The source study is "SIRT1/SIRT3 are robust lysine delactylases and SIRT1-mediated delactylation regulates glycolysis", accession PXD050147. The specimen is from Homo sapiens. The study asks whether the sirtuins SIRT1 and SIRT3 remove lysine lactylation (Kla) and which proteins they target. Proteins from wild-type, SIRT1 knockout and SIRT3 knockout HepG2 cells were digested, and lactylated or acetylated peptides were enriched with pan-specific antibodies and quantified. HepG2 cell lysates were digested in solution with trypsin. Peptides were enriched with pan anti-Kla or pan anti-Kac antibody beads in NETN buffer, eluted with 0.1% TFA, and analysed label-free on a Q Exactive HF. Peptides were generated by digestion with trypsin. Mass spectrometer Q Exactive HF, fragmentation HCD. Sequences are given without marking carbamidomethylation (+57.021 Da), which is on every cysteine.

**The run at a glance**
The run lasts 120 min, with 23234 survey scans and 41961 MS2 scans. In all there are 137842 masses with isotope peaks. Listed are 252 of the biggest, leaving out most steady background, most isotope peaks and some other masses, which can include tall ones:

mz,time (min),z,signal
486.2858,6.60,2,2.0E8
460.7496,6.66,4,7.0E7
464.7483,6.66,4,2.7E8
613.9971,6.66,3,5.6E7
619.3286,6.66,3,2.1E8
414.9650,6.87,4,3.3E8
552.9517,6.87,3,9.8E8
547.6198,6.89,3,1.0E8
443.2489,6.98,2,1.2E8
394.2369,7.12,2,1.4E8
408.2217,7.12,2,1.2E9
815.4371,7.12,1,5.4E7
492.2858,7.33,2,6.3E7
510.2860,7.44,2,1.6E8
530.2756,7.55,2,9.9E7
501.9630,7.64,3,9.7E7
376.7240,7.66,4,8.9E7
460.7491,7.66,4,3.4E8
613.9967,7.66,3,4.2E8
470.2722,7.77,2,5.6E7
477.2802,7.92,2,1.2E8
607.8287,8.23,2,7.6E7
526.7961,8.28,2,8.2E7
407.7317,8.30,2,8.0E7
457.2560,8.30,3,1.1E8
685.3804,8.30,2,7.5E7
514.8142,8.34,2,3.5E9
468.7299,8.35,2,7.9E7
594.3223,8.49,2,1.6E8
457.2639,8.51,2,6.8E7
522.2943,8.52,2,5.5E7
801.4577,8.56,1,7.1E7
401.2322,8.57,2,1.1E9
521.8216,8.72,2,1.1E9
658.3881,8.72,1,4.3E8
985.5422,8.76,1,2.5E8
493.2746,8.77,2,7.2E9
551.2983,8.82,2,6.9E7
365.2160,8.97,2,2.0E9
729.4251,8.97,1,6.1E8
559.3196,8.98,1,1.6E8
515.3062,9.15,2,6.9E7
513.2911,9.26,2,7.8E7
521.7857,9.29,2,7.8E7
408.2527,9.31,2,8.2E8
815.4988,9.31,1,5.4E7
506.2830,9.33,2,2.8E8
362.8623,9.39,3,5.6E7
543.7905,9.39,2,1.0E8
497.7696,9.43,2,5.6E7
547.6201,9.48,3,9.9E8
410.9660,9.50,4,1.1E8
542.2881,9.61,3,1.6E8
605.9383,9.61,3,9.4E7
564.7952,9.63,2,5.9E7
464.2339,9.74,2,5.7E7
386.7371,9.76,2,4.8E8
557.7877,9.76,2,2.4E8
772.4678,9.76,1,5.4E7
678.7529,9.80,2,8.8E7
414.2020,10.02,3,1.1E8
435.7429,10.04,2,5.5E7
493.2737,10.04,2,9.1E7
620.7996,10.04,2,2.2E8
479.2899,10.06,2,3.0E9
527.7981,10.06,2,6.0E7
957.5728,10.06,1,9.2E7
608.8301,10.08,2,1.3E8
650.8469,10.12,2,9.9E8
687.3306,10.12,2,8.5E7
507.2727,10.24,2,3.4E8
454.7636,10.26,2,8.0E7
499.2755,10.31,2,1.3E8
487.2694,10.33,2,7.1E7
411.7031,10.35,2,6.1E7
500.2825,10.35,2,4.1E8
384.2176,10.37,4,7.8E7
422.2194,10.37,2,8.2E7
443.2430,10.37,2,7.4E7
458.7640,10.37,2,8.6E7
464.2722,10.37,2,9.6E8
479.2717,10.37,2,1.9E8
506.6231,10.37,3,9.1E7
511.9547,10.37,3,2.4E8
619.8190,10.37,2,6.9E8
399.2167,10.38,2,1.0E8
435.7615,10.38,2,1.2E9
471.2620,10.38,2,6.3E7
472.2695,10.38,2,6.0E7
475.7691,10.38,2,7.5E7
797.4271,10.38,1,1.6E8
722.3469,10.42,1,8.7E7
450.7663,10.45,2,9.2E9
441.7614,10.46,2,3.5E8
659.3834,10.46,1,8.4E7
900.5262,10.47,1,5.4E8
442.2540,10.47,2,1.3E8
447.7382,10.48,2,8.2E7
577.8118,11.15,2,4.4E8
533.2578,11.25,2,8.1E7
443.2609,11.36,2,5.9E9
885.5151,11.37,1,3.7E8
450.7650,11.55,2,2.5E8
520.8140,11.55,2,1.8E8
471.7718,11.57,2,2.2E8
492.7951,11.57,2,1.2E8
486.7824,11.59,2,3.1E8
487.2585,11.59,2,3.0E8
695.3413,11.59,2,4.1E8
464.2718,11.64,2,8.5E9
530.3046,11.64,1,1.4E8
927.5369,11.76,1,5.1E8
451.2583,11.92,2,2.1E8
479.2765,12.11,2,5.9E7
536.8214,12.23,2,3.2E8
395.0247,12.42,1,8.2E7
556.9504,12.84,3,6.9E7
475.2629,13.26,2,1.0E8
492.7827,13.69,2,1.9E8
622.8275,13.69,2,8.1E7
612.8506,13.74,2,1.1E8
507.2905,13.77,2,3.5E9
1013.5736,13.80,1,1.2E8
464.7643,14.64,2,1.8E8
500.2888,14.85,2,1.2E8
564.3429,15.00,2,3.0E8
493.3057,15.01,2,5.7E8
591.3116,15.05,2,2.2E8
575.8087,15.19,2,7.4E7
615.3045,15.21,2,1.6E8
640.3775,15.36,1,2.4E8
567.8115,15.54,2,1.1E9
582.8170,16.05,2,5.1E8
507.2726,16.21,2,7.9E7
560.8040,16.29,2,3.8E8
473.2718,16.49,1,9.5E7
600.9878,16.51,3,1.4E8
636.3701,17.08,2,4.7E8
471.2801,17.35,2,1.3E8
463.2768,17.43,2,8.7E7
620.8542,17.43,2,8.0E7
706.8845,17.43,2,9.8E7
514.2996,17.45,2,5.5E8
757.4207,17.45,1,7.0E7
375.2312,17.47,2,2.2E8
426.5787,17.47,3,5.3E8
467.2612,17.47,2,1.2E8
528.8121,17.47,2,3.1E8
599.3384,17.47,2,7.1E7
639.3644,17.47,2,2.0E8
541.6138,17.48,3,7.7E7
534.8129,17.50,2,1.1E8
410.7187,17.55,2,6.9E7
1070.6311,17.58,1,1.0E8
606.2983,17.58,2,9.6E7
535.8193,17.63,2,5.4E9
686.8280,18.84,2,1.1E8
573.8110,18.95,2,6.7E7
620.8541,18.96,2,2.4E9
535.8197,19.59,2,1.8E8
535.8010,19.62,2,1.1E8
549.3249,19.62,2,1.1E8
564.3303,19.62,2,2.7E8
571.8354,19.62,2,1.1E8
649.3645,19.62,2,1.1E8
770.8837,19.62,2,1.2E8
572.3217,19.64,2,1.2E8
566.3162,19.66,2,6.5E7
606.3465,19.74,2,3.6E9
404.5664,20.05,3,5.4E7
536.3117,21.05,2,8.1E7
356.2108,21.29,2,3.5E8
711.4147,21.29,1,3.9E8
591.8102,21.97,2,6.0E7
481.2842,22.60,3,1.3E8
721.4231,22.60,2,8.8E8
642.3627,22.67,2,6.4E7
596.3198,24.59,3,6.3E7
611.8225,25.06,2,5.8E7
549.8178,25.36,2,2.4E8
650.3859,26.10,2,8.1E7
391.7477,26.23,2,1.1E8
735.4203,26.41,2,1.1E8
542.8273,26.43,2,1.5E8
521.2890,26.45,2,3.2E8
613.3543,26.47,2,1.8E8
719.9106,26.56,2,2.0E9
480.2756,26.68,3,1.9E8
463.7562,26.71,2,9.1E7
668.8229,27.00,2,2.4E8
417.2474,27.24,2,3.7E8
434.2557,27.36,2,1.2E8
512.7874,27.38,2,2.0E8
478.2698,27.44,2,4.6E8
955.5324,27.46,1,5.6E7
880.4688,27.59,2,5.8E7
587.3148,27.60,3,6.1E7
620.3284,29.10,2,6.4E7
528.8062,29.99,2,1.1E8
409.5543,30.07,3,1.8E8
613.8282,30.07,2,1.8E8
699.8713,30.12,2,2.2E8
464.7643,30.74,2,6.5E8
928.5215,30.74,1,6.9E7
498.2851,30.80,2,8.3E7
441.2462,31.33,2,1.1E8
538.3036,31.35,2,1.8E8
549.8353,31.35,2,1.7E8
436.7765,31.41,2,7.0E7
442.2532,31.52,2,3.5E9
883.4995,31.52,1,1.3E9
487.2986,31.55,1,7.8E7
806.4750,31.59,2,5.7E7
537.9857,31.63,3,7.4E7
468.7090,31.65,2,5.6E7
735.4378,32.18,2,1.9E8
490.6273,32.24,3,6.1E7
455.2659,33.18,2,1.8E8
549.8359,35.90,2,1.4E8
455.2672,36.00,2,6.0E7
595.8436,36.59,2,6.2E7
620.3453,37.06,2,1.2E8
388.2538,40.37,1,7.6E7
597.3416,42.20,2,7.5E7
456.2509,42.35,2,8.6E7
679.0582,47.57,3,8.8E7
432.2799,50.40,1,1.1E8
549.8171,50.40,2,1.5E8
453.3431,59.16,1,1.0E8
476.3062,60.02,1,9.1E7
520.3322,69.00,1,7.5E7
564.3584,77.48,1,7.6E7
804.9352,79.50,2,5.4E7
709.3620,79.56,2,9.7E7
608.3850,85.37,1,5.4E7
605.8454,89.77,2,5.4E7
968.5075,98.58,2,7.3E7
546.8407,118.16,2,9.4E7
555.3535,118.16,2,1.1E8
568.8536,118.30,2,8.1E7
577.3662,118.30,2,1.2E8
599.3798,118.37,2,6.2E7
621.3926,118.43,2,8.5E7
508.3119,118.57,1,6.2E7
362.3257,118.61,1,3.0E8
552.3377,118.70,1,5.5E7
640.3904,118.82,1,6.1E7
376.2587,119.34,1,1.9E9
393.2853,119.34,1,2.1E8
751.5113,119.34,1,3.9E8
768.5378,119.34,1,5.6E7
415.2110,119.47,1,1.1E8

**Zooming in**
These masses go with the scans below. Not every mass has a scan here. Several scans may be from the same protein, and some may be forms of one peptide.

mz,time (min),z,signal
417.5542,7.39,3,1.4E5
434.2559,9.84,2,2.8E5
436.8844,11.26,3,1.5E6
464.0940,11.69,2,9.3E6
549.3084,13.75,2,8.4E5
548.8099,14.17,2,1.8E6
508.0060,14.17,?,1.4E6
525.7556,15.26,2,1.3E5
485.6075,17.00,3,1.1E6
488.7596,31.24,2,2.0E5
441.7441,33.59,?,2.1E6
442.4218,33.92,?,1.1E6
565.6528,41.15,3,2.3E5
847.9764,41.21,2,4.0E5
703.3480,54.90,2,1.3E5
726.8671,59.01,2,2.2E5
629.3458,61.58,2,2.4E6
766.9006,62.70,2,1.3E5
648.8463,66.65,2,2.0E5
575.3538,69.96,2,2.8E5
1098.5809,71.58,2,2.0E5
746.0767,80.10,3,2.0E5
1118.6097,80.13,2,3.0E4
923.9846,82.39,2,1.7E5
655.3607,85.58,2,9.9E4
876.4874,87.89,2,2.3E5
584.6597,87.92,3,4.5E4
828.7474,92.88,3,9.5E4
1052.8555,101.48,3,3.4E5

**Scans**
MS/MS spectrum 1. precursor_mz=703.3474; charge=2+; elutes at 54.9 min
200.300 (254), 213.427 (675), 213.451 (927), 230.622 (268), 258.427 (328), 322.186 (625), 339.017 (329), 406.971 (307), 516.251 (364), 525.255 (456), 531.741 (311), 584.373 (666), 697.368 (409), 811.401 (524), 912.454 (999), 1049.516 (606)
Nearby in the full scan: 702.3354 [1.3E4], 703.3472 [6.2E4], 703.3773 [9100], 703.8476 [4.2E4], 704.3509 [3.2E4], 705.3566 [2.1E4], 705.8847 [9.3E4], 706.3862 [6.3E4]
Putative IDs:
  DAK(ac)HTNFVEFR (0.98)
Source protein: AP-2 complex subunit sigma (AP2S1, P53680)
Fragment assignments: {"322.186": "y2", "697.368": "y5", "811.401": "y6", "912.454": "y7", "1049.516": "y8", "525.255": "y8++", "516.251": "y8-H2O++"}

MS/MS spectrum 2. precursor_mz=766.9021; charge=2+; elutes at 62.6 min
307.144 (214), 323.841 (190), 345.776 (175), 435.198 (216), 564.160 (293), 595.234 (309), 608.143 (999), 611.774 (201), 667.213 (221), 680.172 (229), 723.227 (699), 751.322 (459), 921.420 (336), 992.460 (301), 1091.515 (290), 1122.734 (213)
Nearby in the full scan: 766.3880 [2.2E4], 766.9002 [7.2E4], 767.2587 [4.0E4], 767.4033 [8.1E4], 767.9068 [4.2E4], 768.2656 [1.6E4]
Putative IDs:
  LGVATVAK(ac)GVCGACK (0.99)
Source protein: Paxillin (PXN, P49023)
Fragment assignments: {"307.144": "y2", "435.198": "y4", "595.234": "y5", "751.322": "y7", "921.420": "y8", "992.460": "y9", "1091.515": "y10"}

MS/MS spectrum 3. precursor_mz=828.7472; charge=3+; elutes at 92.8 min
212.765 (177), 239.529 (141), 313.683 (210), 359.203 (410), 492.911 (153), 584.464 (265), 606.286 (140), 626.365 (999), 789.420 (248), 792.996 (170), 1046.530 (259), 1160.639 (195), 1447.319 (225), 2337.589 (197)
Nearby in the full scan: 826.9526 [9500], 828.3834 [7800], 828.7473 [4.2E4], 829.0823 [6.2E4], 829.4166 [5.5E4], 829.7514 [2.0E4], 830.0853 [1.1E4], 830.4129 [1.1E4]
Putative IDs:
  SEFYK(ac)HIVLSGGSTM(ox)YPGLPSR (0.55)
Source protein: Actin-related protein 2 (ACTR2, P61160), if the peptide is right
Fragment assignments: {"359.203": "y3", "626.365": "y6", "313.683": "y6++", "789.420": "y7", "1046.530": "b8"}

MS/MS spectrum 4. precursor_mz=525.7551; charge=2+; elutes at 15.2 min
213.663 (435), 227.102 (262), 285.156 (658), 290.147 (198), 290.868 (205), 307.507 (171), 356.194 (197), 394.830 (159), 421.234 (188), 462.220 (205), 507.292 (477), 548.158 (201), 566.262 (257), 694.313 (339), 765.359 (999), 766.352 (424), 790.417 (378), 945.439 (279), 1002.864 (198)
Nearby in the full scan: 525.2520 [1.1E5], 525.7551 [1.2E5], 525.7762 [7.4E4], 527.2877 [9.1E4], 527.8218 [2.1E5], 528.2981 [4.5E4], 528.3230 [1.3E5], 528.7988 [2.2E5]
Putative IDs:
  NK(ac)AQFEDR as its M+1 isotope (0.99)
Source protein: Protein dpy-30 homolog (DPY30, Q9C005)
Fragment assignments: {"290.147": "y2", "566.262": "y4", "694.313": "y5", "765.359": "y6", "285.156": "b2", "356.194": "b3"}

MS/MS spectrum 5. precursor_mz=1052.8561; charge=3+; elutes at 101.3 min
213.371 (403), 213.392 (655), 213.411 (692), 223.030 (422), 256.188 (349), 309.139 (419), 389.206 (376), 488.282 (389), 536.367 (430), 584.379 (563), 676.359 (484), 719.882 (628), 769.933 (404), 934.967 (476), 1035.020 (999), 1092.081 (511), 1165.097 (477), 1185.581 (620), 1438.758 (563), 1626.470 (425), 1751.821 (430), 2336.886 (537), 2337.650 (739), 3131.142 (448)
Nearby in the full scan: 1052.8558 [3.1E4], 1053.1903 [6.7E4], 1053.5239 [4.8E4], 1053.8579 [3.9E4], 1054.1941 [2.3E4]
Putative IDs:
  GQDGLQNDFLSISEDVPRPPDTVSTGK(ac)GGK (0.50)
  GQDGLQNDFLSISEDVPRPPDTVSTGKGGK(ac) (0.05)
The fragments leave the site open.
Source protein: Pseudouridylate synthase 7 homolog (PUS7, Q96PZ0), if the peptide is right
Fragment assignments (best match): {"488.282": "y5", "676.359": "y7", "1438.758": "y14", "719.882": "y14++", "934.967": "y18++", "1035.020": "y20++", "1165.097": "y22++"}

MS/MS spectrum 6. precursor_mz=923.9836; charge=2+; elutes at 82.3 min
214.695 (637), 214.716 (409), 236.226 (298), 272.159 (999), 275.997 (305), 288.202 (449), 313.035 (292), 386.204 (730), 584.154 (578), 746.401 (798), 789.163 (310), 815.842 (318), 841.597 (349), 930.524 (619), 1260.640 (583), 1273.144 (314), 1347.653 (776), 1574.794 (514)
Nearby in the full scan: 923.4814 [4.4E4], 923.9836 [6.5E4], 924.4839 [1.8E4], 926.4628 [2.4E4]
Putative IDs:
  TK(ac)NLSSNEAISLEEIR as its M+1 isotope (0.90)
Source protein: DNA-dependent protein kinase catalytic subunit (PRKDC, P78527)
Fragment assignments: {"288.202": "y2", "746.401": "y6", "930.524": "y8", "1260.640": "y11", "1574.794": "y14", "272.159": "b2", "386.204": "b3"}

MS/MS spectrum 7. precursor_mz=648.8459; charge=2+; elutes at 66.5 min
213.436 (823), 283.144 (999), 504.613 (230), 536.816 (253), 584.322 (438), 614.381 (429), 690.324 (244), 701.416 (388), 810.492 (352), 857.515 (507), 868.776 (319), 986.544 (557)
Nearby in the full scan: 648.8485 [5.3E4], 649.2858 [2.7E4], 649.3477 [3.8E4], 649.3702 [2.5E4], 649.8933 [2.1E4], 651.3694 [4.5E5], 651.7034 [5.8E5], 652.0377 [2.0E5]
Putative IDs:
  YFEGVSPK(ac)SLK (0.80)
  YFEGVSPKSLK(ac) (0.05)
The fragments leave the site open.
Source protein: DNA-dependent protein kinase catalytic subunit (PRKDC, P78527)
Fragment assignments (best match): {"614.381": "y5", "701.416": "y6", "857.515": "y8", "986.544": "y9", "283.144": "a2"}

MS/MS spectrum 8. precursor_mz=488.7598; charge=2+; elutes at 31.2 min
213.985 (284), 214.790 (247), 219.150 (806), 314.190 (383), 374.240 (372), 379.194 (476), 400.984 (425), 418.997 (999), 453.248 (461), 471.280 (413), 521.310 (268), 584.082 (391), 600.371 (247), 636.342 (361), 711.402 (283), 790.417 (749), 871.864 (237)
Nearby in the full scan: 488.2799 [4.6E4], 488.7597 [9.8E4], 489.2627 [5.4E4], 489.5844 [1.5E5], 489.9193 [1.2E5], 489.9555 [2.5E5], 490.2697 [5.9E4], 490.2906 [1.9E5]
Putative IDs:
  SVGPDFGK(ac)K (0.95)
  SVGPDFGKK(ac) (0.05)
The fragments leave the site open.
Source protein: DNA-dependent protein kinase catalytic subunit (PRKDC, P78527)
Fragment assignments (best match): {"374.240": "y3", "521.310": "y4", "636.342": "y5", "790.417": "y7"}

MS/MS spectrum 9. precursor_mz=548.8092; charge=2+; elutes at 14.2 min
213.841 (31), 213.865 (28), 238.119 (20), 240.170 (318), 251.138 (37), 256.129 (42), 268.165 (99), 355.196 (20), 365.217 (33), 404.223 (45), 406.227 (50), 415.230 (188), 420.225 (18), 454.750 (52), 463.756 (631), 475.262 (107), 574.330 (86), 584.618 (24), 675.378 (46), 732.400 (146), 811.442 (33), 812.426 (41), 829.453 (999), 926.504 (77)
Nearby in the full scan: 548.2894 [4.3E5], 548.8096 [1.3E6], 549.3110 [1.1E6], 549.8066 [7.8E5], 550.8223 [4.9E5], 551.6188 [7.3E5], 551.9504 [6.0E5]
Putative IDs:
  K(ac)PPGTVAGTAR (0.95)
  (ac)-KPPGTVAGTAR (0.05)
The fragments leave the site open.
Source protein: Menin (MEN1, O00255)
Fragment assignments (best match): {"404.223": "y4", "475.262": "y5", "574.330": "y6", "675.378": "y7", "732.400": "y8", "829.453": "y9", "415.230": "y9++", "926.504": "y10", "463.756": "y10++", "268.165": "b2", "365.217": "b3", "811.442": "y9-H2O", "812.426": "y9-NH3", "406.227": "y9-H2O++", "454.750": "y10-H2O++", "251.138": "b2-NH3", "240.170": "a2", "238.119": "int PGT-H2O", "256.129": "int PGT", "355.196": "int PGTV"}

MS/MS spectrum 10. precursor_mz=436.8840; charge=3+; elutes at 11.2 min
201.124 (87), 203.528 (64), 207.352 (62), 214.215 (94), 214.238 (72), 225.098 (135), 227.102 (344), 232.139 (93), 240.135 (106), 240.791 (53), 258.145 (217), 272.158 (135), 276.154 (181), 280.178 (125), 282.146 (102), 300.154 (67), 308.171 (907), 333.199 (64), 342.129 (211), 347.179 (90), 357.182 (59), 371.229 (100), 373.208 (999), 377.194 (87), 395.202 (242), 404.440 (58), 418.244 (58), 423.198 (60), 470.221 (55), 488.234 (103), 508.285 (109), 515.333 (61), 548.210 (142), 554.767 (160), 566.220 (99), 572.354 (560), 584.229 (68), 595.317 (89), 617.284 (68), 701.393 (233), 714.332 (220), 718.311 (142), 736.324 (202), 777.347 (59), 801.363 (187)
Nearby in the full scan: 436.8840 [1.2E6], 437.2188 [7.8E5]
Putative IDs:
  SLK(ac)HSPEDPEK (0.90)
Source protein: DNA-dependent protein kinase catalytic subunit (PRKDC, P78527)
Fragment assignments: {"276.154": "y2", "373.208": "y3", "488.234": "y4", "617.284": "y5", "714.332": "y6", "801.363": "y7", "554.767": "y9++", "201.124": "b2", "371.229": "b3", "508.285": "b4", "595.317": "b5", "258.145": "y2-H2O", "470.221": "y4-H2O", "342.129": "int PED", "377.194": "int K(ac)HS-H2O", "395.202": "int K(ac)HS"}

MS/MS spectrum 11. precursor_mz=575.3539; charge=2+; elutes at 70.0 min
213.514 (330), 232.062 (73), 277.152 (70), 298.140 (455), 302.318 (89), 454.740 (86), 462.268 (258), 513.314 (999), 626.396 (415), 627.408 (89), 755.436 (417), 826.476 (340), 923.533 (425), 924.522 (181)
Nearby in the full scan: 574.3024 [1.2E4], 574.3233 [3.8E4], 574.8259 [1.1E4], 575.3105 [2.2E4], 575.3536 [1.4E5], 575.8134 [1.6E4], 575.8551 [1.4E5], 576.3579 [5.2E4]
Putative IDs:
  LLPAELPAK(ac)R (0.99)
Source protein: DNA-dependent protein kinase catalytic subunit (PRKDC, P78527)
Fragment assignments: {"513.314": "y4", "626.396": "y5", "755.436": "y6", "826.476": "y7", "923.533": "y8", "462.268": "y8++", "298.140": "int PAE"}

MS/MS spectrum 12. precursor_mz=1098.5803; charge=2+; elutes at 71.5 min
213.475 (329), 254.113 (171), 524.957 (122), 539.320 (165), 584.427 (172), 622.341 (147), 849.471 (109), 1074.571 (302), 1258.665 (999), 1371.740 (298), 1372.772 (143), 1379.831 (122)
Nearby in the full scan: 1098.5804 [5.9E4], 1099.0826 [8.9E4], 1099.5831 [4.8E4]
Putative IDs:
  GAPSSPATGVLPSPQGK(ac)STSLSK (0.60)
Source protein: Nucleoporin NUP188 (NUP188, Q5SRE5), if the peptide is right
Fragment assignments: {"622.341": "y6", "849.471": "y8", "1074.571": "y10", "1258.665": "y12", "1371.740": "y13", "539.320": "int PATGVL"}

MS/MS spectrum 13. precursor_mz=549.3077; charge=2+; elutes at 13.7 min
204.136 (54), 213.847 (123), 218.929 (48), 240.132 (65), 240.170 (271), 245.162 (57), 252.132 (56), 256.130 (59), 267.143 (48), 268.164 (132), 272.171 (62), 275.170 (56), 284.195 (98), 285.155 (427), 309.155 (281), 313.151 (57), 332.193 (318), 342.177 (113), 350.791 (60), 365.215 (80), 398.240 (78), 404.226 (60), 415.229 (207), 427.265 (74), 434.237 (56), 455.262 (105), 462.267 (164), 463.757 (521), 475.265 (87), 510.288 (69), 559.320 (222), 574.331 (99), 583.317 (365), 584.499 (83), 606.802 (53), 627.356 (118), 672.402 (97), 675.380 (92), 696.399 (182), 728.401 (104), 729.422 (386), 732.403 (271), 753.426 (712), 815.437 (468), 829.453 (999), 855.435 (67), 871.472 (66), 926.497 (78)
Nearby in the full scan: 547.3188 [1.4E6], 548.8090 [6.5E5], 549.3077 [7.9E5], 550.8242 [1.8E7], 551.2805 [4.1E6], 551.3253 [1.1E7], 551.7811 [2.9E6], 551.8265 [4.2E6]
Putative IDs:
  K(ac)PPGTVAGTAR as its M+1 isotope (0.85)
Source protein: Menin (MEN1, O00255)
Fragment assignments: {"404.226": "y4", "475.265": "y5", "574.331": "y6", "675.380": "y7", "732.403": "y8", "829.453": "y9", "415.229": "y9++", "926.497": "y10", "463.757": "y10++", "268.164": "b2", "365.215": "b3", "240.170": "a2", "256.130": "int PGT"}

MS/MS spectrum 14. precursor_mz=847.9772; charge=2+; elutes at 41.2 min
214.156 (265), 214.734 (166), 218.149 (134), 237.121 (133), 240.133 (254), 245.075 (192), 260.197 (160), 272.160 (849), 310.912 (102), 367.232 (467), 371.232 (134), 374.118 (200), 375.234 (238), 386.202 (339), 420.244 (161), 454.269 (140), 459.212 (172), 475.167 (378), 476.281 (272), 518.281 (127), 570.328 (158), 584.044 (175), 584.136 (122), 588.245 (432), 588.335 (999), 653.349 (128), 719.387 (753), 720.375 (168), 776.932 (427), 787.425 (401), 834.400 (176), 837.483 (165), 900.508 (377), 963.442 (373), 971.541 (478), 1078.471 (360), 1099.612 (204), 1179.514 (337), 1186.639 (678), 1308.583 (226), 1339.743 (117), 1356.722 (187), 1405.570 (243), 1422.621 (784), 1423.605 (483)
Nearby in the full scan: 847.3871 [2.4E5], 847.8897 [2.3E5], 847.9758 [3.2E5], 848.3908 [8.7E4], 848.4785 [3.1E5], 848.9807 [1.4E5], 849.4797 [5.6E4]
Putative IDs:
  AAPVK(ac)SQAIAQPATTAK (0.99)
Source protein: Alpha-ketoglutarate-dependent dioxygenase alkB homolog 3 (ALKBH3, Q96Q83)
Fragment assignments: {"218.149": "y2", "420.244": "y4", "588.335": "y6", "787.425": "y8", "900.508": "y9", "971.541": "y10", "1099.612": "y11", "1186.639": "y12", "1356.722": "y13", "776.932": "y15++", "240.133": "b3", "570.328": "y6-H2O", "367.232": "int PVK(ac)", "386.202": "int K(ac)SQ"}

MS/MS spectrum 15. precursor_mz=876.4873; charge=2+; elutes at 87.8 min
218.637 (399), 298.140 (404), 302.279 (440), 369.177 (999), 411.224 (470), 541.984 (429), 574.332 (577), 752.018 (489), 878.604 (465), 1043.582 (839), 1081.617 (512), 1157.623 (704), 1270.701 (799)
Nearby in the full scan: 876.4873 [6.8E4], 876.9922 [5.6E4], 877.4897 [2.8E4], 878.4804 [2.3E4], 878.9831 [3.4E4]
Putative IDs:
  APAEILNGK(ac)EISAQIR (0.90)
Source protein: C-1-tetrahydrofolate synthase, cytoplasmic (MTHFD1, P11586)
Fragment assignments: {"574.332": "y5", "1043.582": "y9", "1157.623": "y10", "1270.701": "y11", "369.177": "b4", "298.140": "int PAE", "411.224": "int PAEI"}

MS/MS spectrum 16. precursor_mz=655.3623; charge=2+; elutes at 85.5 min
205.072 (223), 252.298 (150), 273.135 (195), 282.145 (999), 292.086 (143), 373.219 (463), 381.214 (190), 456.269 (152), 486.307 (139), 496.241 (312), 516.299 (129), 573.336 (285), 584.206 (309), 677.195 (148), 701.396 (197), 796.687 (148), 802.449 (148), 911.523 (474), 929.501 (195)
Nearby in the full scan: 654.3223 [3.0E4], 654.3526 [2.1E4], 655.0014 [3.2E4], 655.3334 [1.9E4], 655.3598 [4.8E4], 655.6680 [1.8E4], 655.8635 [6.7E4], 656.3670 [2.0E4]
Putative IDs:
  (pyro)-QK(ac)VDLQSLPTR (0.99)
Source protein: Protein dpy-30 homolog (DPY30, Q9C005)
Fragment assignments: {"373.219": "y3", "486.307": "y4", "573.336": "y5", "701.396": "y6", "929.501": "y8", "282.145": "b2", "381.214": "b3", "496.241": "b4"}

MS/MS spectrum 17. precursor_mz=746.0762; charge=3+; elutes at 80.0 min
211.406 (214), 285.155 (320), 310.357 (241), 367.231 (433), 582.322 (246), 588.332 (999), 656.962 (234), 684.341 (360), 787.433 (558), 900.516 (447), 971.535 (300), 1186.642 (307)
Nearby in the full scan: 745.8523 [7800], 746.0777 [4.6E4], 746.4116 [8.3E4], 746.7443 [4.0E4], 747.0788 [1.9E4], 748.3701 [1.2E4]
Relative to scan 14, the neutral mass is about 541.27 Da heavier. Shared peaks include that scan's y6, y8, y9, y10 and y12.
Putative IDs:
  VQGAWAAPVK(ac)SQAIAQPATTAK (0.90)
Source protein: Alpha-ketoglutarate-dependent dioxygenase alkB homolog 3 (ALKBH3, Q96Q83)
Fragment assignments: {"588.332": "y6", "787.433": "y8", "900.516": "y9", "971.535": "y10", "1186.642": "y12", "285.155": "b3", "684.341": "b7", "367.231": "int PVK(ac)", "582.322": "int PVK(ac)SQ"}

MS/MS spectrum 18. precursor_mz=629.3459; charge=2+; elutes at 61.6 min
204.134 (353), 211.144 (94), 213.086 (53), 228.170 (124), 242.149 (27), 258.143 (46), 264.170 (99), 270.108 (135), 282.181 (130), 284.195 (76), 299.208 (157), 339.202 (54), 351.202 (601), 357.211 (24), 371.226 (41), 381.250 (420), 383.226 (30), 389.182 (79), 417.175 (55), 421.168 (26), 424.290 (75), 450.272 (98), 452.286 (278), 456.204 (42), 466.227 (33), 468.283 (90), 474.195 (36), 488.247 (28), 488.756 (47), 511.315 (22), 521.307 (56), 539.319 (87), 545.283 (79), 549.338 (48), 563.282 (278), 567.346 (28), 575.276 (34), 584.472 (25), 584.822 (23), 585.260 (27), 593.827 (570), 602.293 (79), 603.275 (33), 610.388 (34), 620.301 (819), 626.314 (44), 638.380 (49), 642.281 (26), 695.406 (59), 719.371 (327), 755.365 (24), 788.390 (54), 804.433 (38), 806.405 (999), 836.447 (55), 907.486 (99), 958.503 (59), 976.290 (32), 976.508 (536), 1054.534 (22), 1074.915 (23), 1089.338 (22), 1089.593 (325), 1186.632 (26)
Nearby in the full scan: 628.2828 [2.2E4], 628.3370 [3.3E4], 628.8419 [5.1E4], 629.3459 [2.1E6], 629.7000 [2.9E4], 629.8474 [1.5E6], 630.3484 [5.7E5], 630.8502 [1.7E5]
Putative IDs:
  APLK(ac)SVGPDFGK (0.99)
Source protein: DNA-dependent protein kinase catalytic subunit (PRKDC, P78527)
Fragment assignments: {"204.134": "y2", "351.202": "y3", "466.227": "y4", "563.282": "y5", "620.301": "y6", "719.371": "y7", "806.405": "y8", "976.508": "y9", "488.756": "y9++", "1089.593": "y10", "593.827": "y11++", "282.181": "b3", "452.286": "b4", "539.319": "b5", "638.380": "b6", "695.406": "b7", "907.486": "b9", "602.293": "y6-H2O", "603.275": "y6-NH3", "788.390": "y8-H2O", "958.503": "y9-H2O", "584.822": "y11-H2O++", "264.170": "b3-H2O", "521.307": "b5-H2O", "339.202": "b7-H2O++", "424.290": "a4", "610.388": "a6", "211.144": "int PL", "213.086": "int PD", "258.143": "int K(ac)S", "270.108": "int GPD", "284.195": "int LK(ac)", "357.211": "int K(ac)SV", "371.226": "int LK(ac)S", "381.250": "int PLK(ac)", "417.175": "int GPDF", "468.283": "int PLK(ac)S", "567.346": "int PLK(ac)SV"}

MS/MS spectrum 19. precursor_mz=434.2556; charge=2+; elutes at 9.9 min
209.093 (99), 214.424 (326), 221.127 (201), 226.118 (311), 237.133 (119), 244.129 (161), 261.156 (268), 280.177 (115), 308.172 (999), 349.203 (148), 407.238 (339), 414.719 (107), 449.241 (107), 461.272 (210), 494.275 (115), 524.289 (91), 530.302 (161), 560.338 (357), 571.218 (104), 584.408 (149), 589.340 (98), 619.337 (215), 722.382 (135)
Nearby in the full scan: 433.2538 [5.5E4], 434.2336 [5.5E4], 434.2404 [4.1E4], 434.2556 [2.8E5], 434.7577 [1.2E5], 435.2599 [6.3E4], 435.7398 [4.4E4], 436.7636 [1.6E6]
Putative IDs:
  K(ac)HVSLNK (0.95)
Source protein: DNA-dependent protein kinase catalytic subunit (PRKDC, P78527)
Fragment assignments: {"261.156": "y2", "461.272": "y4", "560.338": "y5", "349.203": "y6++", "308.172": "b2", "407.238": "b3", "494.275": "b4", "244.129": "y2-NH3", "589.340": "b5-H2O", "280.177": "a2", "237.133": "int HV"}

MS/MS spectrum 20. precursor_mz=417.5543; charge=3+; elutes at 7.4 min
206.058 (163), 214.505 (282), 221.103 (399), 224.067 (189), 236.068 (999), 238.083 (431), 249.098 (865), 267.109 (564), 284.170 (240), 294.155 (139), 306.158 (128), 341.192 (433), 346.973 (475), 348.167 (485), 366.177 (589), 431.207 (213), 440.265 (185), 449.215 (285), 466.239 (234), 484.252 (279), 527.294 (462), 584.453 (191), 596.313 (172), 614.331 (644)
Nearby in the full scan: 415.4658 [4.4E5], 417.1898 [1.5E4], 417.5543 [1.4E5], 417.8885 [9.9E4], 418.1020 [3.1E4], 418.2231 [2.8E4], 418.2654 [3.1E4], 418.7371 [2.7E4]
Putative IDs:
  EHVTK(ac)SSVGHK (0.99)
Source protein: Histone-lysine N-methyltransferase 2A (KMT2A, Q03164)
Fragment assignments: {"284.170": "y2", "341.192": "y3", "440.265": "y4", "527.294": "y5", "614.331": "y6", "267.109": "b2", "366.177": "b3", "484.252": "b9++", "596.313": "y6-H2O", "249.098": "b2-H2O", "348.167": "b3-H2O", "449.215": "b4-H2O", "294.155": "int VGH"}

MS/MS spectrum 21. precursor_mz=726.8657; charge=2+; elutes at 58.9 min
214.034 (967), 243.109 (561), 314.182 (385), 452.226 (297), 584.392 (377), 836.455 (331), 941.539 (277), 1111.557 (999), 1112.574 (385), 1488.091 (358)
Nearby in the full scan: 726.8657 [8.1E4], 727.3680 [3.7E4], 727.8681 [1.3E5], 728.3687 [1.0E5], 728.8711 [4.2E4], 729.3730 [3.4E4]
Putative IDs:
  GGAGVGSMTK(ac)IYGGR (0.90)
Source protein: Small ribosomal subunit protein eS19 (RPS19, P39019)
Fragment assignments: {"452.226": "y4", "836.455": "y7", "1111.557": "y10", "243.109": "b4"}

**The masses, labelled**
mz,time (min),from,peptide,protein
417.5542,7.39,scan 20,EHVTK(ac)SSVGHK,KMT2A
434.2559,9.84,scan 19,K(ac)HVSLNK,PRKDC
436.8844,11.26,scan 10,SLK(ac)HSPEDPEK,PRKDC
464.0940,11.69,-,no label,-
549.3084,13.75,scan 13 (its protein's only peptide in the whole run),K(ac)PPGTVAGTAR as its M+1 isotope,MEN1 (rests on one peptide)
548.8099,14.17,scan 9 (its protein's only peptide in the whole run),K(ac)PPGTVAGTAR (site uncertain),MEN1 (rests on one peptide)
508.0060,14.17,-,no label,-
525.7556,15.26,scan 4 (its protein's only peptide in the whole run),NK(ac)AQFEDR as its M+1 isotope,DPY30 (rests on one peptide)
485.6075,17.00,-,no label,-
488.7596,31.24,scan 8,SVGPDFGK(ac)K (site uncertain),PRKDC
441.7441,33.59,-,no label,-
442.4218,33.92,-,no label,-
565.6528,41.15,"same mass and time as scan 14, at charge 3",AAPVK(ac)SQAIAQPATTAK,ALKBH3
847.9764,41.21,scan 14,AAPVK(ac)SQAIAQPATTAK,ALKBH3
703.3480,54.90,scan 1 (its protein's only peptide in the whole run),DAK(ac)HTNFVEFR,AP2S1 (rests on one peptide)
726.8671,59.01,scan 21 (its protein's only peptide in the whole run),GGAGVGSMTK(ac)IYGGR,RPS19 (rests on one peptide)
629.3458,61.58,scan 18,APLK(ac)SVGPDFGK,PRKDC
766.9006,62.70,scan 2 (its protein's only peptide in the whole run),LGVATVAK(ac)GVCGACK,PXN (rests on one peptide)
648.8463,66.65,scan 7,YFEGVSPK(ac)SLK (site uncertain),PRKDC
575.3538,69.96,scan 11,LLPAELPAK(ac)R,PRKDC
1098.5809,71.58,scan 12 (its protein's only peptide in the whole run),GAPSSPATGVLPSPQGK(ac)STSLSK (uncertain),"NUP188, if the peptide is right (rests on one peptide)"
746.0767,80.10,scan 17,VQGAWAAPVK(ac)SQAIAQPATTAK,ALKBH3
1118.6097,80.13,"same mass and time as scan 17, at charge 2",VQGAWAAPVK(ac)SQAIAQPATTAK,ALKBH3
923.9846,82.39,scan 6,TK(ac)NLSSNEAISLEEIR as its M+1 isotope,PRKDC
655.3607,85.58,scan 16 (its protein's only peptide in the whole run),(pyro)-QK(ac)VDLQSLPTR,DPY30 (rests on one peptide)
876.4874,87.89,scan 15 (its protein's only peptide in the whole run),APAEILNGK(ac)EISAQIR,MTHFD1 (rests on one peptide)
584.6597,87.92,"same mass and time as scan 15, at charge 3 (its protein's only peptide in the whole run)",APAEILNGK(ac)EISAQIR,MTHFD1 (rests on one peptide)
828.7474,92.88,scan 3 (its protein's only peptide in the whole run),SEFYK(ac)HIVLSGGSTM(ox)YPGLPSR (uncertain),"ACTR2, if the peptide is right (rests on one peptide)"
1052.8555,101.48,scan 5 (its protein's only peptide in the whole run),GQDGLQNDFLSISEDVPRPPDTVSTGK(ac)GGK (uncertain),"PUS7, if the peptide is right (rests on one peptide)"

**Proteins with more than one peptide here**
- Scans 4 and 16: 2 peptides of Protein dpy-30 homolog (DPY30, Q9C005). These scans cover residues 44-54 and 91-98 of its 99 residues.
- Scans 6, 7, 8, 10, 11, 18 and 19: 7 peptides of DNA-dependent protein kinase catalytic subunit (PRKDC, P78527). These scans cover residues 682-700, 837-852, 1141-1147, 2691-2703 and 2900-2909 of its 4128 residues.
- Scans 14 and 17: 2 peptides of Alpha-ketoglutarate-dependent dioxygenase alkB homolog 3 (ALKBH3, Q96Q83). These scans cover residues 10-31 of its 286 residues.